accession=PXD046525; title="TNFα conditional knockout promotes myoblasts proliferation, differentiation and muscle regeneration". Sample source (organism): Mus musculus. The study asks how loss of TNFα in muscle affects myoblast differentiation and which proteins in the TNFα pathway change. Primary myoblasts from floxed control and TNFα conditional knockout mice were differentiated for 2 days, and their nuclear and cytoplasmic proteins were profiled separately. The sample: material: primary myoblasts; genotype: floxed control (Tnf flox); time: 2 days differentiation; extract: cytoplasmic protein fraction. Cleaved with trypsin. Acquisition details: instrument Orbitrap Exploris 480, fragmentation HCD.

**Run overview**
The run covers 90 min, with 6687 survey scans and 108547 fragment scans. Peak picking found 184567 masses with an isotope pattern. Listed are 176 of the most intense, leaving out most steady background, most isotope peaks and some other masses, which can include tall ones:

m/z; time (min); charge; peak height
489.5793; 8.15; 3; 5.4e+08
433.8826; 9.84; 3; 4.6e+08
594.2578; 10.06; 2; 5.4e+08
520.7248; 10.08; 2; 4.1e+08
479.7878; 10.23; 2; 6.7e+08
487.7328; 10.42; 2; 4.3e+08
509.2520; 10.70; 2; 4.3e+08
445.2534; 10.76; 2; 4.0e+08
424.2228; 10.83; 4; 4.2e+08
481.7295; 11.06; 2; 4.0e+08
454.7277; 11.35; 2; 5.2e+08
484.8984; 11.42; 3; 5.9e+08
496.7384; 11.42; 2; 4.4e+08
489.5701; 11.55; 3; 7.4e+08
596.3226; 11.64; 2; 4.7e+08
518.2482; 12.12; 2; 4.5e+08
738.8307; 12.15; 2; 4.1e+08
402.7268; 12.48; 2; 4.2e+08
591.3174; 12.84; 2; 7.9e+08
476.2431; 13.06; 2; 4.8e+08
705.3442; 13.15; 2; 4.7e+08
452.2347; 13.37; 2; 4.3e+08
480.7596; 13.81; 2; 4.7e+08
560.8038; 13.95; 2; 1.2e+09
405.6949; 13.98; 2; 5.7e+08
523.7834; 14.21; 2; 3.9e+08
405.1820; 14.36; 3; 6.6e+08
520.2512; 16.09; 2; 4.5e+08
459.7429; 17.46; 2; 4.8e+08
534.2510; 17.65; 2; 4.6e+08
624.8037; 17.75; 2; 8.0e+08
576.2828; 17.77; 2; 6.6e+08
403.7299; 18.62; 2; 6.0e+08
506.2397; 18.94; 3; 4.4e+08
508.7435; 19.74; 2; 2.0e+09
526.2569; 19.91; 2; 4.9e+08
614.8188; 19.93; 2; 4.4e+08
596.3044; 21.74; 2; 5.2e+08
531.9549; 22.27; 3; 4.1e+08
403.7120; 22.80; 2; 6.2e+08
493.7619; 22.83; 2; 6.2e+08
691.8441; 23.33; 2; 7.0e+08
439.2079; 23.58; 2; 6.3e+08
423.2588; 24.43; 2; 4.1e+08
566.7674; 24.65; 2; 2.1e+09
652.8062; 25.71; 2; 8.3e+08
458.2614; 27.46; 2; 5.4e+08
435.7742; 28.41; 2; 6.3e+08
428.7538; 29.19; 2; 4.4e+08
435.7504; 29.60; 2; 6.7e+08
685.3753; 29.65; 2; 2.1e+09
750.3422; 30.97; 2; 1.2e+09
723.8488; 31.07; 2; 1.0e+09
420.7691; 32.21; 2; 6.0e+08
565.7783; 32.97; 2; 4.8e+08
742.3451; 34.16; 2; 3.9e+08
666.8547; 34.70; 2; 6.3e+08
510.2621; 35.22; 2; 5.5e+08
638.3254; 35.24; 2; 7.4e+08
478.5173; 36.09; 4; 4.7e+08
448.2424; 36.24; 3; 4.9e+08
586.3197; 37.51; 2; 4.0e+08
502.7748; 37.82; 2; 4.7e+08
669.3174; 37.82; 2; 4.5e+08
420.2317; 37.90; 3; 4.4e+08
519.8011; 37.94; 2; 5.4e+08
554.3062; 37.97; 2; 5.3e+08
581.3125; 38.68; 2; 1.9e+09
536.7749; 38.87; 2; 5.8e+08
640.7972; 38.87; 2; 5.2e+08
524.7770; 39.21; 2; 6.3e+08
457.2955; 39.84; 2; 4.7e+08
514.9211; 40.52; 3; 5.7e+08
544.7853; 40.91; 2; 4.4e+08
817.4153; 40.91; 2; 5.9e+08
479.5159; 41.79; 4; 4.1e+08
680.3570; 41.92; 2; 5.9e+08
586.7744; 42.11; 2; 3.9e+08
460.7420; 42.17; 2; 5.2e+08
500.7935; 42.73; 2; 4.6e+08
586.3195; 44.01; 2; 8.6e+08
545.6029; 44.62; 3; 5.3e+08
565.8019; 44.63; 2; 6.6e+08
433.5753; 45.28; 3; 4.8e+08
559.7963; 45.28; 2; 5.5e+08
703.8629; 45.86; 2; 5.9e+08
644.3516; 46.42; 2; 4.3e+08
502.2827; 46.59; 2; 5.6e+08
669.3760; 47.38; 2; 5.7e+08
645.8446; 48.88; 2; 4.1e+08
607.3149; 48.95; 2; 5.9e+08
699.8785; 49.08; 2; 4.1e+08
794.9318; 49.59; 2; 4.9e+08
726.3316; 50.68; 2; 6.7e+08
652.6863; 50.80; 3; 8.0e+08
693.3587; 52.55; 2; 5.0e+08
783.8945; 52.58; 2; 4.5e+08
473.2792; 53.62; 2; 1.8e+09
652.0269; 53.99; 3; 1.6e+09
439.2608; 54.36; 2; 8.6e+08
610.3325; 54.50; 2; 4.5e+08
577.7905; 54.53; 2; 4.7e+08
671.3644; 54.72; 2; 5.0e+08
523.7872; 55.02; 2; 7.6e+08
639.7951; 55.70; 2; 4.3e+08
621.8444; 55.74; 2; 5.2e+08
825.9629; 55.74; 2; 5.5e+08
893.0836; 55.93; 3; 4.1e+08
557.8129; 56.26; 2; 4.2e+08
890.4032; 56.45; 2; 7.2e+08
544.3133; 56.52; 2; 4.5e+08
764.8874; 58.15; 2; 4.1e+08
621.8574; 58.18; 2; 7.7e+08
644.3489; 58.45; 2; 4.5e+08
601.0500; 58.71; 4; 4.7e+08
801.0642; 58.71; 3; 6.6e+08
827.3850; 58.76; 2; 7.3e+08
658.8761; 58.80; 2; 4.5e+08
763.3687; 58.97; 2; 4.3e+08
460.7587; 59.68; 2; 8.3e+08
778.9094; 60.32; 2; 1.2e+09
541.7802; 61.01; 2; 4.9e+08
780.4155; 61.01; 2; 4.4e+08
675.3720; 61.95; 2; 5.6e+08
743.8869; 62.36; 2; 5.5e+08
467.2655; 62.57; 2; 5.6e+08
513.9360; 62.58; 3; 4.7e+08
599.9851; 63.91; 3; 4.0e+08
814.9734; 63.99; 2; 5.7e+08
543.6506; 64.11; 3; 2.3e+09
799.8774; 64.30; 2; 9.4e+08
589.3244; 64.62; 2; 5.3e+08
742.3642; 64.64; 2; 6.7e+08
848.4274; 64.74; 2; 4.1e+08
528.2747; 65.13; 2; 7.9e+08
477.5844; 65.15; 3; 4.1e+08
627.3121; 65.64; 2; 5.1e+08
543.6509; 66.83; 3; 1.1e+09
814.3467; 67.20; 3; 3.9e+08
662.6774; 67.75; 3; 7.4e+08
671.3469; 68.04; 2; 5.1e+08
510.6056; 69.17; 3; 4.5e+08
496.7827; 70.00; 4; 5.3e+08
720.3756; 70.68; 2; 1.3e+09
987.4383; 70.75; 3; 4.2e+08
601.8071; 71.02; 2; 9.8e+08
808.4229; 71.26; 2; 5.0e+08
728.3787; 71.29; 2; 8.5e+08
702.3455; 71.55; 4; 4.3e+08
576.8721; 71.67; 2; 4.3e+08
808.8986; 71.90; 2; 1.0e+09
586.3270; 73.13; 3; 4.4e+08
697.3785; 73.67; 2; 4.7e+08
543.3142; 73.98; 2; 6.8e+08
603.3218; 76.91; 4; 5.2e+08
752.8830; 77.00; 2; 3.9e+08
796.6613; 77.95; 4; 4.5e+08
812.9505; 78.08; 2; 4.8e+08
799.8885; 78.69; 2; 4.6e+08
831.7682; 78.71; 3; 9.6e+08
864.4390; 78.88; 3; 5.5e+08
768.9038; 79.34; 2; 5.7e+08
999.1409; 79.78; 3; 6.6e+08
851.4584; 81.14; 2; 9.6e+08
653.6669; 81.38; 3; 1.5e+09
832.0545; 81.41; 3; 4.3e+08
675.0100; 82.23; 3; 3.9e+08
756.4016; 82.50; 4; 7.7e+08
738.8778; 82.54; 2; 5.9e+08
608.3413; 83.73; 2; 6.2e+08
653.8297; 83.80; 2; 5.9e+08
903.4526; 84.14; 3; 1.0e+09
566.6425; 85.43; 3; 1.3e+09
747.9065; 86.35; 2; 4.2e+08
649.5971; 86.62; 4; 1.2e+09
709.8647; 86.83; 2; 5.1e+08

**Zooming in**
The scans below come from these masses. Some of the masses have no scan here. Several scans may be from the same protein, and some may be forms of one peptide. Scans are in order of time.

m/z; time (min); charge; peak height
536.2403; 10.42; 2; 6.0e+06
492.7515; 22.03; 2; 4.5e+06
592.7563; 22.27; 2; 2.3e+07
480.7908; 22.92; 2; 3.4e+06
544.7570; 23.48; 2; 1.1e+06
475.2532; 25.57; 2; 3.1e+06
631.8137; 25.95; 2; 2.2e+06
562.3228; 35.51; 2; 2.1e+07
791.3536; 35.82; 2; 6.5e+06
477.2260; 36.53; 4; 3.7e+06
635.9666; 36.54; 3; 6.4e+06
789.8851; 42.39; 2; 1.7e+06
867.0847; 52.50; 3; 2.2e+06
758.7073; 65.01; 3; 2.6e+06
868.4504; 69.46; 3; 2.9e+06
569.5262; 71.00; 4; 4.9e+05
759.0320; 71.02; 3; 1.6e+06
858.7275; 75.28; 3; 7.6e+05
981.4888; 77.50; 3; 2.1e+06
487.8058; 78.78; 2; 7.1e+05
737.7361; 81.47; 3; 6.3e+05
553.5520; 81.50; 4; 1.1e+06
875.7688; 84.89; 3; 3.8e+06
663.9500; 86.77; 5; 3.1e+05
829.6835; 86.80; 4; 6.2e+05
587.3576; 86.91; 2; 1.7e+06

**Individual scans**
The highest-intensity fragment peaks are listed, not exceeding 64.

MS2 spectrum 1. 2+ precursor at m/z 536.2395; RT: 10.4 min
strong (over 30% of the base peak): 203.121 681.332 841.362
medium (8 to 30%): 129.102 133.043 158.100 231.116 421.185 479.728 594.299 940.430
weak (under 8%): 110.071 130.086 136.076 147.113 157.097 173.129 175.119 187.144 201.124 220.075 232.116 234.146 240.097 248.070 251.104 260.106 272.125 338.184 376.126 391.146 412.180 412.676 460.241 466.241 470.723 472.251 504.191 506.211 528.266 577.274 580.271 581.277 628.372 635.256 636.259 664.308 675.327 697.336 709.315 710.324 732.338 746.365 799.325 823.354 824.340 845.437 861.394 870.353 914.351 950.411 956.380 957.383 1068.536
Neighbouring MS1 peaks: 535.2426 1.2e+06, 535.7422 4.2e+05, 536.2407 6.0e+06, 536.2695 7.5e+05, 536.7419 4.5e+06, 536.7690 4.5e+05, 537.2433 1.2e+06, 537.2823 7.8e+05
Potential peptides:
#1 MVC(cam)SQQYR (99%)
Peak identities: 133.04 imm C(cam) | 136.08 imm Y | 175.12 y1 | 203.12 a2 | 220.08 int C(cam)S-CO | 231.12 b2 | 248.07 int C(cam)S | 260.11 int VC(cam) | 338.18 y2 | 376.13 int C(cam)SQ | 391.15 b3 | 412.18 y6-H2O++ | 412.68 y6-NH3++ | 421.19 y6++ | 466.24 y3 | 470.72 y7++ | 504.19 int C(cam)SQQ | 577.27 y4-NH3 | 594.30 y4 | 664.31 y5-NH3 | 681.33 y5 | 823.35 y6-H2O | 824.34 y6-NH3 | 841.36 y6 | 940.43 y7

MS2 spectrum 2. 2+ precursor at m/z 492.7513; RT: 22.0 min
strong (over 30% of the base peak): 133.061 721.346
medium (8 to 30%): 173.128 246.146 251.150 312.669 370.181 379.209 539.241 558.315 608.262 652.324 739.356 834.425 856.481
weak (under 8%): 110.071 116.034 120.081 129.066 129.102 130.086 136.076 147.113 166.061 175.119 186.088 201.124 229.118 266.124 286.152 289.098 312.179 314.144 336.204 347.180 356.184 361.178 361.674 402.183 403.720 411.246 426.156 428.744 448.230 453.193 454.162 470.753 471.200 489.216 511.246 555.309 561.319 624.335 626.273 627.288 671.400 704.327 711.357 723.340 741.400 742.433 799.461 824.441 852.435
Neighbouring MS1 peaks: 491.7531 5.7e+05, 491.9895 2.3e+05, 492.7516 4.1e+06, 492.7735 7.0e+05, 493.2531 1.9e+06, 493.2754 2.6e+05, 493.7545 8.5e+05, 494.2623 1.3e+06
Potential peptides:
#1 IHQC(cam)ISIN (99%)
Peak identities: 110.07 imm H | 116.03 y1-NH3 | 133.06 y1 | 173.13 int IS-CO | 201.12 int IS | 229.12 y2-NH3 | 246.15 y2 | 251.15 b2 | 266.12 int HQ | 289.10 int QC(cam) | 361.18 b6-H2O++ | 370.18 b6++ | 379.21 b3 | 402.18 int QC(cam)I | 426.16 int HQC(cam) | 489.22 int QC(cam)IS | 511.25 a4 | 539.24 b4 | 652.32 b5 | 711.36 a6 | 721.35 b6-H2O | 739.36 b6 | 824.44 a7 | 834.43 b7-H2O | 852.44 b7

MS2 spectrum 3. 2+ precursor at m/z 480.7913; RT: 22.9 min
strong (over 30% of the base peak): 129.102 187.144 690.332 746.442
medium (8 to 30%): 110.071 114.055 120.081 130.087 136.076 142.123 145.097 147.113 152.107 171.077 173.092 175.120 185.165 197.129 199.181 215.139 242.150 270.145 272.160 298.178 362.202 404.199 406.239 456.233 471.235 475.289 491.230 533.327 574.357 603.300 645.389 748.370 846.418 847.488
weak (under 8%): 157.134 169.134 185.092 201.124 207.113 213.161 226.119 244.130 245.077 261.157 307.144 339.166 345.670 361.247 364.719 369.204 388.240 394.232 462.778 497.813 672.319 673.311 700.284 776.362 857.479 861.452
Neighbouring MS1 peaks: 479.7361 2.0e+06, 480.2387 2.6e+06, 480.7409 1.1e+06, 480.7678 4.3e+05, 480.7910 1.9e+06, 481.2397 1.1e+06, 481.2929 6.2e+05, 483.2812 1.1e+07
Potential peptides:
#1 LTTAVITNK (99%)
Peak identities: 129.10 y1-H2O | 130.09 y1-NH3 | 147.11 y1 | 187.14 a2 | 197.13 b2-H2O | 215.14 b2 | 244.13 y2-NH3 | 261.16 y2 | 272.16 int TAV | 298.18 b3-H2O | 362.20 y3 | 364.72 y7-H2O++ | 475.29 y4 | 574.36 y5 | 645.39 y6 | 746.44 y7 | 847.49 y8

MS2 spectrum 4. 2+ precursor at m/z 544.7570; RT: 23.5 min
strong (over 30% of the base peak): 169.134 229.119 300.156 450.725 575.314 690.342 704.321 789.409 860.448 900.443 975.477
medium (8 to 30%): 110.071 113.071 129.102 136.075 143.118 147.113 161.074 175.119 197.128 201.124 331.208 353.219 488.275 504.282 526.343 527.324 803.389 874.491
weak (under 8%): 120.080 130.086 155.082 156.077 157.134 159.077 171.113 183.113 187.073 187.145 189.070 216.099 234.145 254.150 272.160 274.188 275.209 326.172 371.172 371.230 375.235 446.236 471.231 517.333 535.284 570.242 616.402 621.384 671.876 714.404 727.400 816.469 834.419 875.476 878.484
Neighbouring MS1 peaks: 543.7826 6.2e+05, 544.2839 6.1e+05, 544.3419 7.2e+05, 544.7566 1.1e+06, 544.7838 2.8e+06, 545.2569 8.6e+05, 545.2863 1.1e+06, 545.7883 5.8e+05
Potential peptides:
#1 GMPVEEDVGR (99%)
Peak identities: 161.07 a2 | 175.12 y1 | 189.07 b2 | 326.17 int PVE | 331.21 y3 | 446.24 y4 | 450.73 y8++ | 570.24 int PVEED | 704.32 y6 | 803.39 y7 | 900.44 y8
Probable co-eluting peptide: IDAVDAETVR, 2+, precursor 544.78. Ions: 229.12 b2 | 274.19 y2 | 300.16 b3 | 375.24 y3 | 575.31 y5 | 690.34 y6 | 789.41 y7 | 860.45 y8 | 975.48 y9

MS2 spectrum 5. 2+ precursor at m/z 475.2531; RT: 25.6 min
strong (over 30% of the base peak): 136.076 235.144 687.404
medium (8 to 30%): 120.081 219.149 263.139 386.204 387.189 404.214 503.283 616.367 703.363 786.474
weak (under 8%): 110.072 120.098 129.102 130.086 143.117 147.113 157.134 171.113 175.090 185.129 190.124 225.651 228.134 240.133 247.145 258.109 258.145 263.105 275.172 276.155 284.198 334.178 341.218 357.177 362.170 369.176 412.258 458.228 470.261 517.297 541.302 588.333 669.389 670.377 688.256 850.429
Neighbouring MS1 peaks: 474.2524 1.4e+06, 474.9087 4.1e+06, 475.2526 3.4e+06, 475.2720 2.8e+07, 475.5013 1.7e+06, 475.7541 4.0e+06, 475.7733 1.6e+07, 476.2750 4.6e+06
Potential peptides:
#1 VFDAIEQK (99%)
Peak identities: 120.08 imm F | 129.10 y1-H2O | 130.09 y1-NH3 | 147.11 y1 | 219.15 a2 | 247.15 b2 | 258.15 y2-NH3 | 275.17 y2 | 334.18 a3 | 362.17 b3 | 386.20 y3-H2O | 387.19 y3-NH3 | 404.21 y3 | 517.30 y4 | 588.33 y5 | 703.36 y6 | 850.43 y7
Probable co-eluting peptide: YVALVQEK, 2+, precursor 475.27. Ions: 263.14 b2 | 276.16 y2 | 503.28 y4 | 616.37 y5 | 687.40 y6 | 786.47 y7

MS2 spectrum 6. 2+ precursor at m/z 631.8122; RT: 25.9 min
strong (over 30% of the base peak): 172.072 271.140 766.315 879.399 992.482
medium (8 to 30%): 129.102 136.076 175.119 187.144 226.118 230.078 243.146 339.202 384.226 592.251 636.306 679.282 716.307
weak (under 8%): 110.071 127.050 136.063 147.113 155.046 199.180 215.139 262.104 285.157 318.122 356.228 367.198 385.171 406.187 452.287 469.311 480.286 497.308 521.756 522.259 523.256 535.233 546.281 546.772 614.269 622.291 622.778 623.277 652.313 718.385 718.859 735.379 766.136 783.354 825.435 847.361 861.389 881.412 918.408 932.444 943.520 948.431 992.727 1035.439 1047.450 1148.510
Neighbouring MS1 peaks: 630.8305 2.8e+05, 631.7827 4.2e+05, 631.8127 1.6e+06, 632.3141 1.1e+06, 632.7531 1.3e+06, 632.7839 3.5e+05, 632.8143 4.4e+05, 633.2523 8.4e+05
Potential peptides:
#1 GNVLLSSGEAC(cam)R (99%)
Peak identities: 155.05 b2-NH3 | 172.07 b2 | 175.12 y1 | 243.15 a3 | 271.14 b3 | 318.12 y2-NH3 | 356.23 a4 | 367.20 b4-NH3 | 384.23 b4 | 406.19 y3 | 469.31 a5 | 480.29 b5-NH3 | 497.31 b5 | 535.23 y4 | 546.28 y10++ | 592.25 y5 | 679.28 y6 | 766.32 y7 | 861.39 y8-H2O | 879.40 y8 | 992.48 y9

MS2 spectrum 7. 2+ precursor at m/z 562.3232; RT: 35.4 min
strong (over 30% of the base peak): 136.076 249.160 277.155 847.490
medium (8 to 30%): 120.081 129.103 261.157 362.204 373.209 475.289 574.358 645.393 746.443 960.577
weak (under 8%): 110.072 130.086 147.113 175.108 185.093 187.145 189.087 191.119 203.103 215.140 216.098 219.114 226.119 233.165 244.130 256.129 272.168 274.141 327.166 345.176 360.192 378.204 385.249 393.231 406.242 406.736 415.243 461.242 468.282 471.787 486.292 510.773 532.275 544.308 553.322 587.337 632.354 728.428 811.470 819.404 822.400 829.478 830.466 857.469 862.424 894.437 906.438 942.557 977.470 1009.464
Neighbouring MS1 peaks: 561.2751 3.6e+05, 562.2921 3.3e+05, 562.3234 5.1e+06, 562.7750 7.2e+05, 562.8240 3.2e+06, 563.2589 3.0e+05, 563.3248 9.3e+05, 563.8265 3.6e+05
Relative to scan 3, this peptide measures about 163.06 Da heavier. Shared peaks include scan 3's y1, y2, y3, y4, y5, y6, y7 and y8. Moved by the same mass: scan 3's b2 to 378.20 (b3 here).
Potential peptides:
#1 YLTTAVITNK (99%)
Peak identities: 129.10 y1-H2O | 130.09 y1-NH3 | 136.08 imm Y | 147.11 y1 | 175.11 int TT-CO | 185.09 int TT-H2O | 187.15 int LT-CO | 203.10 int TT | 215.14 int LT | 216.10 int TN | 244.13 y2-NH3 | 249.16 a2 | 256.13 int TTA-H2O | 261.16 y2 | 274.14 int TTA | 277.16 b2 | 345.18 y3-NH3 | 360.19 b3-H2O | 362.20 y3 | 373.21 int TTAV | 378.20 b3 | 385.25 int TAVI | 415.24 y8-H2O++ | 461.24 b4-H2O | 471.79 y9-H2O++ | 475.29 y4 | 532.28 b5-H2O | 553.32 precursor-H2O++ | 574.36 y5 | 645.39 y6 | 728.43 y7-H2O | 746.44 y7 | 829.48 y8-H2O | 830.47 y8-NH3 | 847.49 y8 | 942.56 y9-H2O | 960.58 y9

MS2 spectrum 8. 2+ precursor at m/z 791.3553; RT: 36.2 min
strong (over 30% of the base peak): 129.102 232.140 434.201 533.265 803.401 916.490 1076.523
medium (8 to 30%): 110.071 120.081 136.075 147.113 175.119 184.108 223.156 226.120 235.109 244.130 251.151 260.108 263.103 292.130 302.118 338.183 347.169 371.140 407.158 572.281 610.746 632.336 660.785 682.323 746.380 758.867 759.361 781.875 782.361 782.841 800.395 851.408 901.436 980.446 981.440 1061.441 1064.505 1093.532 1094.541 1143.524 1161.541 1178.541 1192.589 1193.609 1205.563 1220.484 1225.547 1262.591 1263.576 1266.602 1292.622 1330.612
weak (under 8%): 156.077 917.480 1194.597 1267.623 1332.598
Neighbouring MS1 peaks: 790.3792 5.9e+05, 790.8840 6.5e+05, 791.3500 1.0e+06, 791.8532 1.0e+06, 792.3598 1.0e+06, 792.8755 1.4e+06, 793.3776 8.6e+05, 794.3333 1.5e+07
Potential peptides:
#1 MSTGEC(cam)LGNVVSDGR (99%)
Peak identities: 175.12 y1 | 232.14 y2 | 292.13 a3 | 302.12 b3-H2O | 347.17 y3 | 434.20 y4 | 533.27 y5 | 632.34 y6 | 682.32 y13++ | 746.38 y7 | 782.36 precursor-H2O++ | 782.84 precursor-NH3++ | 803.40 y8 | 916.49 y9 | 1076.52 y10 | 1205.56 y11 | 1262.59 y12

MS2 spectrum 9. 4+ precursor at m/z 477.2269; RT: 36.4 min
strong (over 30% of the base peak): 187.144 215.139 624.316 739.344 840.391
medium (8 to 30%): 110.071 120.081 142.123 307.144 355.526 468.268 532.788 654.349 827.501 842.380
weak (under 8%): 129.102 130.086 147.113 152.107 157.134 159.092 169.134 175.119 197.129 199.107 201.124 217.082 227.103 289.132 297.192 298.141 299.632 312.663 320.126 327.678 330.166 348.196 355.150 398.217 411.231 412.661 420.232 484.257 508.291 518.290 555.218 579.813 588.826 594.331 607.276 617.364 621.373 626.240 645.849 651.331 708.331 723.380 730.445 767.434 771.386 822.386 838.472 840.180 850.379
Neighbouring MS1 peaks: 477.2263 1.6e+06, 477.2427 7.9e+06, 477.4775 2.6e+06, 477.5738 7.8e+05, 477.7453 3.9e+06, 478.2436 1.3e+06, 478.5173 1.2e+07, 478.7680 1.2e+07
Potential peptides:
#1 SSHQDATDPEALWGVHR (99%)
Peak identities: 110.07 imm H | 159.09 imm W | 175.12 y1 | 327.68 y5++ | 355.15 b7-H2O++ | 355.53 y9+++ | 412.66 b8-H2O++ | 468.27 y4 | 484.26 y8++ | 532.79 y9++ | 555.22 b5 | 654.35 y5 | 767.43 y6 | 838.47 y7

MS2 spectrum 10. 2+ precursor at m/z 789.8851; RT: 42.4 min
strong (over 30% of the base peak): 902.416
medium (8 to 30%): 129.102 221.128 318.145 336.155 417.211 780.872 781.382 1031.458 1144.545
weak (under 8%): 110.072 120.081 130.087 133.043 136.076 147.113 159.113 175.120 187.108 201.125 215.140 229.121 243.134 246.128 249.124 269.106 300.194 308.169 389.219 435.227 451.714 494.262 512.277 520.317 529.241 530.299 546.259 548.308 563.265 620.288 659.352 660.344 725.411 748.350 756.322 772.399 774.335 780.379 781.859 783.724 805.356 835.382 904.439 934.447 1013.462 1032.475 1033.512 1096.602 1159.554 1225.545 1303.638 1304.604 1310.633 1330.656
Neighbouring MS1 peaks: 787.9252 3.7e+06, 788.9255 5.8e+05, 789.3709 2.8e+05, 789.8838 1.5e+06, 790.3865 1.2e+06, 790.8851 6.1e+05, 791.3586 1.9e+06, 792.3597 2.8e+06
Potential peptides:
#1 TFSVLEPGGAGGC(cam)AQK (99%)
Peak identities: 120.08 imm F | 129.10 y1-H2O | 130.09 y1-NH3 | 133.04 imm C(cam) | 147.11 y1 | 159.11 int SV-CO | 187.11 int SV | 215.14 int LE-CO | 221.13 a2 | 243.13 int LE | 249.12 b2 | 300.19 int SVL | 318.15 b3-H2O | 336.16 b3 | 417.21 b4-H2O | 435.23 b4 | 451.71 y10++ | 520.32 a5 | 530.30 b5-H2O | 548.31 b5 | 563.27 y5 | 620.29 y6 | 659.35 b6-H2O | 748.35 y8 | 780.87 precursor-H2O++ | 781.38 precursor-NH3++ | 805.36 y9 | 902.42 y10 | 1013.46 y11-H2O | 1031.46 y11 | 1144.55 y12 | 1304.60 b14 | 1330.66 y14

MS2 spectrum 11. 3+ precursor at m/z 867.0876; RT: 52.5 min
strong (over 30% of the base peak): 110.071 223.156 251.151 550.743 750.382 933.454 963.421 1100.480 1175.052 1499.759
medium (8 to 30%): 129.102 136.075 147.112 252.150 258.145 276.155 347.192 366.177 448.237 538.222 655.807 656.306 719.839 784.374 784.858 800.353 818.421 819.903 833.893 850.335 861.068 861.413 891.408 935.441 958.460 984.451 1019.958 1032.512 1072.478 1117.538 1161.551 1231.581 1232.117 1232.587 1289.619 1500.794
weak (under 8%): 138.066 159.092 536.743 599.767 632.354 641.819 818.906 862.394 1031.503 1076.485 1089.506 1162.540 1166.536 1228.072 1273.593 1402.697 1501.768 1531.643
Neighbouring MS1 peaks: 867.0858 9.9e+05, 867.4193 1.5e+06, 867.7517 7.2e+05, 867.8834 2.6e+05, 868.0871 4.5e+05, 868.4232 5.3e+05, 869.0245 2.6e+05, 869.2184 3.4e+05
Potential peptides:
#1 HLDGDYVYHPLQEVN(deam)GEALTAEK (99%)
Peak identities: 110.07 imm H | 129.10 y1-H2O | 136.08 imm Y | 147.11 y1 | 223.16 a2 | 251.15 b2 | 258.15 y2-H2O | 276.16 y2 | 347.19 y3 | 366.18 b3 | 448.24 y4 | 538.22 b5 | 550.74 b9++ | 632.35 y6 | 655.81 b11++ | 656.31 b11++ iso1 | 719.84 b12++ | 750.38 y14++ | 784.37 b13++ | 800.35 b7 | 818.42 y8 | 818.91 y15++ | 833.89 b14++ | 861.07 precursor-H2O+++ | 861.41 precursor-NH3+++ | 891.41 b15++ | 933.45 y9 | 963.42 b8 | 984.45 b17++ | 1019.96 b18++ | 1031.50 y18++ | 1032.51 y10 | 1072.48 a9 | 1076.49 b19++ | 1100.48 b9 | 1117.54 y20++ | 1161.55 y11 | 1162.54 b21++ | 1166.54 y21-NH3++ | 1175.05 y21++ | 1231.58 y22++ | 1289.62 y12 | 1402.70 y13 | 1499.76 y14

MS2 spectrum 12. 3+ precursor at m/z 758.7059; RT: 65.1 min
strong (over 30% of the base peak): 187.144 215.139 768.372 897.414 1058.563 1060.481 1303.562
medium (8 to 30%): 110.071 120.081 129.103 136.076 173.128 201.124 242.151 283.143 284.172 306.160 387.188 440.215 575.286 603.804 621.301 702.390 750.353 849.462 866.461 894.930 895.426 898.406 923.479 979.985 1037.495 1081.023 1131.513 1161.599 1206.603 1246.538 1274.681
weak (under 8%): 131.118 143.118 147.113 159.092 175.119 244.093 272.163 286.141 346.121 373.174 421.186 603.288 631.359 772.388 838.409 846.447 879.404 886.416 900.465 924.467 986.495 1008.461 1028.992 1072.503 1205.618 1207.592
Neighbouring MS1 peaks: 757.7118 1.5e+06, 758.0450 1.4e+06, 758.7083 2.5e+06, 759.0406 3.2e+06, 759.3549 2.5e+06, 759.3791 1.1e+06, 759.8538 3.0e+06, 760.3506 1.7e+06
Potential peptides:
#1 ISDGINMNSHQEVFASLFHK (99%)
Peak identities: 110.07 imm H | 120.08 imm F | 129.10 y1-H2O | 147.11 y1 | 173.13 a2 | 201.12 b2 | 284.17 y2 | 286.14 int DGI | 373.17 b4 | 631.36 y5 | 702.39 y6 | 772.39 y13++ | 849.46 y7 | 886.42 y15-NH3++ | 894.93 y15++ | 895.43 y15++ iso1 | 979.99 y17++ | 1028.99 y18-NH3++ | 1037.50 y18++ | 1072.50 y19-NH3++ | 1081.02 y19++
Probable co-eluting peptide: TLGDAYEFTVDMR, 2+, precursor 759.35. Ions: 175.12 y1 | 215.14 b2 | 272.16 b3 | 306.16 y2 | 387.19 b4 | 421.19 y3 | 621.30 y5 | 768.37 y6 | 897.41 y7 | 1060.48 y8 | 1131.51 y9 | 1246.54 y10 | 1303.56 y11

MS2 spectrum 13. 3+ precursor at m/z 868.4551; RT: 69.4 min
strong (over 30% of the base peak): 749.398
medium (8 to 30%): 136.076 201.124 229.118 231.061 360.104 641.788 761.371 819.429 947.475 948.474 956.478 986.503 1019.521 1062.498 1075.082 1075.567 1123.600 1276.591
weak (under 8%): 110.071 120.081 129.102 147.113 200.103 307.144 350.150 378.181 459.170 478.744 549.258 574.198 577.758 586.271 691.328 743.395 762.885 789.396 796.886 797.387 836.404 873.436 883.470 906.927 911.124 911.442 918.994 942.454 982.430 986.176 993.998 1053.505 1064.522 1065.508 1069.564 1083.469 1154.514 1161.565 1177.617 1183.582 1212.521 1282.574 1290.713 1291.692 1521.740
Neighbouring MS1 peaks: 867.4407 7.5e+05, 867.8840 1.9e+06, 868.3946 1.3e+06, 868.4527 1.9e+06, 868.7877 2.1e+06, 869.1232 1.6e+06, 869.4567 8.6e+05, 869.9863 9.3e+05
Potential peptides:
#1 DLEPPSQAAGINVEIIHSEASANLK (90%)
Peak identities: 110.07 imm H | 129.10 y1-H2O | 147.11 y1 | 200.10 int AAG | 201.12 a2 | 229.12 b2 | 478.74 y9++ | 749.40 y22+++ | 819.43 y8 | 883.47 y17++ | 918.99 y18++ | 956.48 y9 | 1069.56 y10 | 1123.60 y22++

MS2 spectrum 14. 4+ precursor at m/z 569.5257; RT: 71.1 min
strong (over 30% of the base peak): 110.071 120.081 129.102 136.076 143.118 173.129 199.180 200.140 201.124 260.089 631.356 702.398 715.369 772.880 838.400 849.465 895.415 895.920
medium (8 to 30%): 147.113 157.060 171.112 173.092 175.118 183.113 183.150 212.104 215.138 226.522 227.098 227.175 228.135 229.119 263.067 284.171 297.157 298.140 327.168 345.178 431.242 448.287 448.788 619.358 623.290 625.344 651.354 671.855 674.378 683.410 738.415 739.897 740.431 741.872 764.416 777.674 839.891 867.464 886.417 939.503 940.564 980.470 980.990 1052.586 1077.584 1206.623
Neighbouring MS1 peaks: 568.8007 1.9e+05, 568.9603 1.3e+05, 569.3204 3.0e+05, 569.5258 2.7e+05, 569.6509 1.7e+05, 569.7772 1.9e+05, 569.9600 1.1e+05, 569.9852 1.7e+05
Compared with scan 12, the neutral mass is about 0.98 Da heavier. The peaks in common include scan 12's b2, y1, y2, y5, y6 and y7. Shifted by that mass, divided by the ion's charge: that scan's y13++ to 772.88, y15++ to 895.42, y17++ to 980.47.
Potential peptides:
#1 ISDGINMN(deam)SHQEVFASLFHK (95%)
Peak identities: 110.07 imm H | 120.08 imm F | 129.10 y1-H2O | 143.12 int GI-CO | 147.11 y1 | 171.11 int GI | 173.13 a2 | 183.11 b2-H2O | 200.14 int IN-CO | 201.12 b2 | 228.14 int IN | 229.12 int EV | 260.09 int SDG | 284.17 y2 | 298.14 b3-H2O | 431.24 y3 | 631.36 y5 | 671.86 y11++ | 702.40 y6 | 715.37 y12++ | 772.88 y13++ | 838.40 y14++ | 849.47 y7 | 886.42 y15-H2O++ | 895.42 y15++ | 895.92 y15++ iso1 | 980.47 y17++ | 1077.58 y9

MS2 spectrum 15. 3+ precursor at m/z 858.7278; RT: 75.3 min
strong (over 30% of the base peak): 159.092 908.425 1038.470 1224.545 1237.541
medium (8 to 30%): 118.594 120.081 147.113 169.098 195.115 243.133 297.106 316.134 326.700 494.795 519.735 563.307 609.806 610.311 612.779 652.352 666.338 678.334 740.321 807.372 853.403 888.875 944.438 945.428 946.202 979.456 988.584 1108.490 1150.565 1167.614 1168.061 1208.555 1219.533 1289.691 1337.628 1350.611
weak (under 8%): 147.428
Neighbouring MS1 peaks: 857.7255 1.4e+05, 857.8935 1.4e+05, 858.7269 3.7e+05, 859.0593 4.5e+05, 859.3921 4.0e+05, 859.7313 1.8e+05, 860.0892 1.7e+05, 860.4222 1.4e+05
Potential peptides:
#1 LHIC(cam)AADGAEWLEEATEDTSVEK (99%)
Peak identities: 147.11 y1 | 159.09 imm W | 243.13 int LE | 519.74 b10++ | 563.31 y5 | 612.78 b11++ | 666.34 b6 | 678.33 y6 | 807.37 y7 | 908.43 y8 | 979.46 y9 | 1038.47 b10 | 1108.49 y10 | 1219.53 y11-H2O | 1224.55 b11 | 1237.54 y11 | 1337.63 b12 | 1350.61 y12

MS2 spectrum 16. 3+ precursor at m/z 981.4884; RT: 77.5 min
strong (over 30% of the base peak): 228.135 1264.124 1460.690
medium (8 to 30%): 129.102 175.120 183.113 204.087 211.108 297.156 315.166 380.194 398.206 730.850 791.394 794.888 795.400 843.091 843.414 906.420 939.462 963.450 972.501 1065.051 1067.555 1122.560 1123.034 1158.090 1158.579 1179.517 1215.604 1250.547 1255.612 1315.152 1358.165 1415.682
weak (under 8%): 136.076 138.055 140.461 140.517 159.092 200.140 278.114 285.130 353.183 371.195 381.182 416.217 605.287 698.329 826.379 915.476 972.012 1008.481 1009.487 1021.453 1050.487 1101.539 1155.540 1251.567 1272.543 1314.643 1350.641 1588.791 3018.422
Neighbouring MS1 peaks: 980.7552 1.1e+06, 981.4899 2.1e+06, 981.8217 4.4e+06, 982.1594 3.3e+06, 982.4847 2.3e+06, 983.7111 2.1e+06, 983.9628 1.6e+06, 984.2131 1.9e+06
Potential peptides:
#1 LNSTPDADWLQLKPLAGTDDSVVSEDR (99%)
Peak identities: 159.09 imm W | 175.12 y1 | 200.14 a2 | 211.11 b2-NH3 | 228.14 b2 | 297.16 b3-H2O | 315.17 b3 | 398.21 b4-H2O | 416.22 b4 | 605.29 y5 | 730.85 y14++ | 791.39 y7 | 794.89 y15++ | 906.42 y8 | 915.48 y17++ | 972.01 y18++ | 1021.45 y9 | 1065.05 y19++ | 1122.56 y20++ | 1158.09 y21++ | 1179.52 y11 | 1215.60 y22++ | 1250.55 y12 | 1255.61 y23-NH3++ | 1264.12 y23++ | 1314.64 y24++ | 1315.15 y24++ iso1 | 1358.17 y25++ | 1460.69 y14 | 1588.79 y15

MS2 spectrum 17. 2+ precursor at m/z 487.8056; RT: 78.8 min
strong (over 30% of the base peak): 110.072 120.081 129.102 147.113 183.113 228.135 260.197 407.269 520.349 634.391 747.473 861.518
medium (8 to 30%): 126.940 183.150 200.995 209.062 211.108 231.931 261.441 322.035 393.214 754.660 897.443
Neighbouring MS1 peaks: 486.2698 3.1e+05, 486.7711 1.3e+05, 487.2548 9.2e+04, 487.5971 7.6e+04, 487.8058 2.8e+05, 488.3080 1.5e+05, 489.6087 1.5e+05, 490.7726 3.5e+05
Potential peptides:
#1 LNLNIFLK (99%)
Peak identities: 120.08 imm F | 129.10 y1-H2O | 147.11 y1 | 211.11 b2-NH3 | 228.14 b2 | 260.20 y2 | 407.27 y3 | 520.35 y4 | 634.39 y5 | 747.47 y6 | 861.52 y7

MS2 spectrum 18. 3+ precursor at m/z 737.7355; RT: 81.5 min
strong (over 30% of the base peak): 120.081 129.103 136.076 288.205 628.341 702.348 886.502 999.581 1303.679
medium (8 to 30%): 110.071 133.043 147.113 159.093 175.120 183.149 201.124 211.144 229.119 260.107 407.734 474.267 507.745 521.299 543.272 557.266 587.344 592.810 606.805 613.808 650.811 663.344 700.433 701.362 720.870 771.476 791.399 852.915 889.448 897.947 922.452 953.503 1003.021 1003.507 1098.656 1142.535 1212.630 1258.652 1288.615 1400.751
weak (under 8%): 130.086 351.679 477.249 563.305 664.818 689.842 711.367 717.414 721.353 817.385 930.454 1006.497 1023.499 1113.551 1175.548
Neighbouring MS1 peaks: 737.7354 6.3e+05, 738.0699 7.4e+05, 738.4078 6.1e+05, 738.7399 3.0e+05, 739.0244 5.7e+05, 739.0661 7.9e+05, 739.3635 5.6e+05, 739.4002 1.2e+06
Potential peptides:
#1 KGPGKQEEVC(cam)VIDALLADIR (99%)
Peak identities: 133.04 imm C(cam) | 175.12 y1 | 229.12 y4-NH3++ | 288.21 y2 | 474.27 y4 | 477.25 b9++ | 557.27 b10++ | 587.34 y5 | 606.81 b11++ | 663.34 b12++ | 700.43 y6 | 720.87 b13++ | 771.48 y7 | 886.50 y8 | 953.50 b9 | 999.58 y9 | 1098.66 y10 | 1113.55 b10

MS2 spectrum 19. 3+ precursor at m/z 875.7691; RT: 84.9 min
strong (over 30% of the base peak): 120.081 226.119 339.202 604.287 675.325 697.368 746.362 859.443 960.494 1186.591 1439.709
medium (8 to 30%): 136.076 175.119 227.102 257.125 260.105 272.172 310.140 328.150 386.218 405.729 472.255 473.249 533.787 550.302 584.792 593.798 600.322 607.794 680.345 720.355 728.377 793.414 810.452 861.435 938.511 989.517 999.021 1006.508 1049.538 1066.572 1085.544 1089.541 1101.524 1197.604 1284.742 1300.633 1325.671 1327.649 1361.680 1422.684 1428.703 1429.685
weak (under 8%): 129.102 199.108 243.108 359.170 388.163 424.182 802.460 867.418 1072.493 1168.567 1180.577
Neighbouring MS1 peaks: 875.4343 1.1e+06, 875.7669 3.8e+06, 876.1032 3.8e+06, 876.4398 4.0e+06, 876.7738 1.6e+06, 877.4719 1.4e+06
Potential peptides: no peptide assigned

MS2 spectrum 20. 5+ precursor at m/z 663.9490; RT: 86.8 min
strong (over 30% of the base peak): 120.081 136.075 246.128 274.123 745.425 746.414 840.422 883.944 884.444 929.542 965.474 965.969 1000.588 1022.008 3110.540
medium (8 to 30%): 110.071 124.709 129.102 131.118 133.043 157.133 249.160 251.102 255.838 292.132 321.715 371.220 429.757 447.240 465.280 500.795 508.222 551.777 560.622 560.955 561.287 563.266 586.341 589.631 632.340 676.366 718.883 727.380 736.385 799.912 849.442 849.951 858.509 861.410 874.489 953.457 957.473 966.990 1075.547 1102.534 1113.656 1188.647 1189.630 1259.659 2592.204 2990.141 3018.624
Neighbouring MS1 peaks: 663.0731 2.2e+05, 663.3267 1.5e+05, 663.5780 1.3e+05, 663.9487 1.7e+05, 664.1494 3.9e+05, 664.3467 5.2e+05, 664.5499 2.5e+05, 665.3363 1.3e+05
Potential peptides:
#1 KQVFELLAALC(cam)IYSPEGHALTLDALDHYK (99%)
Peak identities: 110.07 imm H | 120.08 b2-H2O++ | 129.10 y1-H2O | 133.04 imm C(cam) | 136.08 imm Y | 246.13 int LC(cam)-CO | 251.10 int YS | 274.12 int LC(cam) | 429.76 b7++ | 447.24 y3 | 465.28 b8++ | 500.80 b9++ | 560.62 y15+++ | 589.63 y16+++ | 632.34 b5 | 727.38 y13++ | 745.43 b6 | 840.42 y15++ | 858.51 b7 | 861.41 y7 | 883.94 y16++ | 884.44 y16++ iso1 | 929.54 b8 | 957.47 y8-NH3 | 965.47 y17++ | 965.97 y17++ iso1 | 1000.59 b9 | 1022.01 y18++ | 1075.55 y9 | 1113.66 b10 | 1188.65 y10 | 1259.66 y11

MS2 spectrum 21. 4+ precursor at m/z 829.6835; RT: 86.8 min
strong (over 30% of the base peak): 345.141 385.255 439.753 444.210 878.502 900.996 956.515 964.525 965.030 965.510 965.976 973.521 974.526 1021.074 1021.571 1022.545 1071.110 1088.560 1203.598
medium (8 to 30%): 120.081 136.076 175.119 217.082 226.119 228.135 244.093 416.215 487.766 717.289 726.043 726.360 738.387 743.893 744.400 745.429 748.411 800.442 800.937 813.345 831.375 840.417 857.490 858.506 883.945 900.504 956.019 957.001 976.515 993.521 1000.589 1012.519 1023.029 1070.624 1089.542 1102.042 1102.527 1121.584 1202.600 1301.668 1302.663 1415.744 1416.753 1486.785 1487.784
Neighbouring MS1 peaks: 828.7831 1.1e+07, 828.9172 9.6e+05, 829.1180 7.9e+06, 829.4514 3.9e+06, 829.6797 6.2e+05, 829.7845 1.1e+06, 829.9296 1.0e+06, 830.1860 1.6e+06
The same neutral mass as scan 20, in a different charge state and at about the same time. Shared peaks include scan 20's b6, b7, b9, y15++ and y16++.
Potential peptides:
#1 KQVFELLAALC(cam)IYSPEGHALTLDALDHYK (60%)
#2 anything else (40%)
Peak identities: 120.08 b2-H2O++ | 136.08 imm Y | 745.43 b6 | 840.42 y15++ | 858.51 b7 | 883.95 y16++ | 1000.59 b9 | 1102.04 y19++

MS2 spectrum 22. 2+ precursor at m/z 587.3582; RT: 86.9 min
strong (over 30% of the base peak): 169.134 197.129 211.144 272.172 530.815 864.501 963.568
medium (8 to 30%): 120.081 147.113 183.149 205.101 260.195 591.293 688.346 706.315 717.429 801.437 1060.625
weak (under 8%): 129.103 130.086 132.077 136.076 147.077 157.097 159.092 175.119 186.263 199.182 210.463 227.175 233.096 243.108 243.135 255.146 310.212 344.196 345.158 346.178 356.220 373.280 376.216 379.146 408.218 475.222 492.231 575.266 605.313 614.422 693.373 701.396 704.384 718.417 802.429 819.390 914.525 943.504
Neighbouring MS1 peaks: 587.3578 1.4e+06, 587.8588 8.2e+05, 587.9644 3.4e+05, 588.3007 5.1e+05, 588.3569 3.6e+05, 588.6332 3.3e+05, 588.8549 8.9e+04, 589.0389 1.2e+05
Potential peptides:
#1 LPVFCQLILK (99%)
Peak identities: 120.08 imm F | 129.10 y1-H2O | 130.09 y1-NH3 | 147.11 y1 | 169.13 int PV-CO | 183.15 a2 | 197.13 int PV | 199.18 int LI-CO | 211.14 b2 | 227.18 int LI | 260.20 y2 | 310.21 b3 | 344.20 int PVF | 345.16 int CQL | 373.28 y3 | 379.15 int FCQ | 492.23 int FCQL | 530.82 y9++ | 575.27 int PVFCQ | 614.42 y5 | 688.35 b6 | 717.43 y6 | 801.44 b7 | 864.50 y7 | 914.53 b8 | 963.57 y8 | 1060.63 y9

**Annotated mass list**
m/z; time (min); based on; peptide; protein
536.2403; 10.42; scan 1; MVC(cam)SQQYR; Inf2
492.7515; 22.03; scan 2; IHQC(cam)ISIN; Eif3e
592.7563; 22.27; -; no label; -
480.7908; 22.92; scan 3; LTTAVITNK; Eif3e
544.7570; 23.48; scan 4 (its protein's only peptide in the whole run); GMPVEEDVGR; Slc38a7 (rests on one peptide)
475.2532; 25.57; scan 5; VFDAIEQK; Inf2
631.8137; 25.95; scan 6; GNVLLSSGEAC(cam)R; Naa10
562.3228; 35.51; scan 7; YLTTAVITNK; Eif3e
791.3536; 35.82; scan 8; MSTGEC(cam)LGNVVSDGR; Nagpa
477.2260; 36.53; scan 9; SSHQDATDPEALWGVHR; a variant or close relative of Inf2
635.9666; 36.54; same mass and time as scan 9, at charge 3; SSHQDATDPEALWGVHR; a variant or close relative of Inf2
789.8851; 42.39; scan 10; TFSVLEPGGAGGC(cam)AQK; Nagpa
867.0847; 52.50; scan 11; HLDGDYVYHPLQEVN(deam)GEALTAEK; Nagpa
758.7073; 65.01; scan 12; ISDGINMNSHQEVFASLFHK; Inf2
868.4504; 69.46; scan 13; DLEPPSQAAGINVEIIHSEASANLK; Inf2
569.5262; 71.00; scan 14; ISDGINMN(deam)SHQEVFASLFHK; Inf2
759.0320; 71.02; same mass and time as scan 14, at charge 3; ISDGINMN(deam)SHQEVFASLFHK; Inf2
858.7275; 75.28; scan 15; LHIC(cam)AADGAEWLEEATEDTSVEK; Ubac1
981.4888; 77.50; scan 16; LNSTPDADWLQLKPLAGTDDSVVSEDR; Slc39a10
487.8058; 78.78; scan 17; LNLNIFLK; Inf2
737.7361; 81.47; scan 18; KGPGKQEEVC(cam)VIDALLADIR; Inf2
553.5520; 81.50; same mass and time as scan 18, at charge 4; KGPGKQEEVC(cam)VIDALLADIR; Inf2
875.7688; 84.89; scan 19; no label; -
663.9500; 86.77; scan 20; KQVFELLAALC(cam)IYSPEGHALTLDALDHYK; Inf2
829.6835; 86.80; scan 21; KQVFELLAALC(cam)IYSPEGHALTLDALDHYK (uncertain); Inf2, if the peptide is right
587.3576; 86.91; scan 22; LPVFCQLILK; Inf2

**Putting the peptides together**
- Scans 1, 5, 9, 12, 13, 14, 17, 18, 20 and 22: 9 peptides of Inverted formin-2 (Inf2, Q0GNC1) or of its close relatives. Scan 21 may belong here too.
- Scans 2, 3 and 7: 3 peptides of Eukaryotic translation initiation factor 3 subunit E (Eif3e, P60229). These scans cover residues 256-265 and 347-354 of its 445 residues.
- Scans 8, 10 and 11: 3 peptides of N-acetylglucosamine-1-phosphodiester alpha-N-acetylglucosaminidase (Nagpa, Q8BJ48). These scans cover residues 104-119, 144-158 and 483-505 of its 517 residues.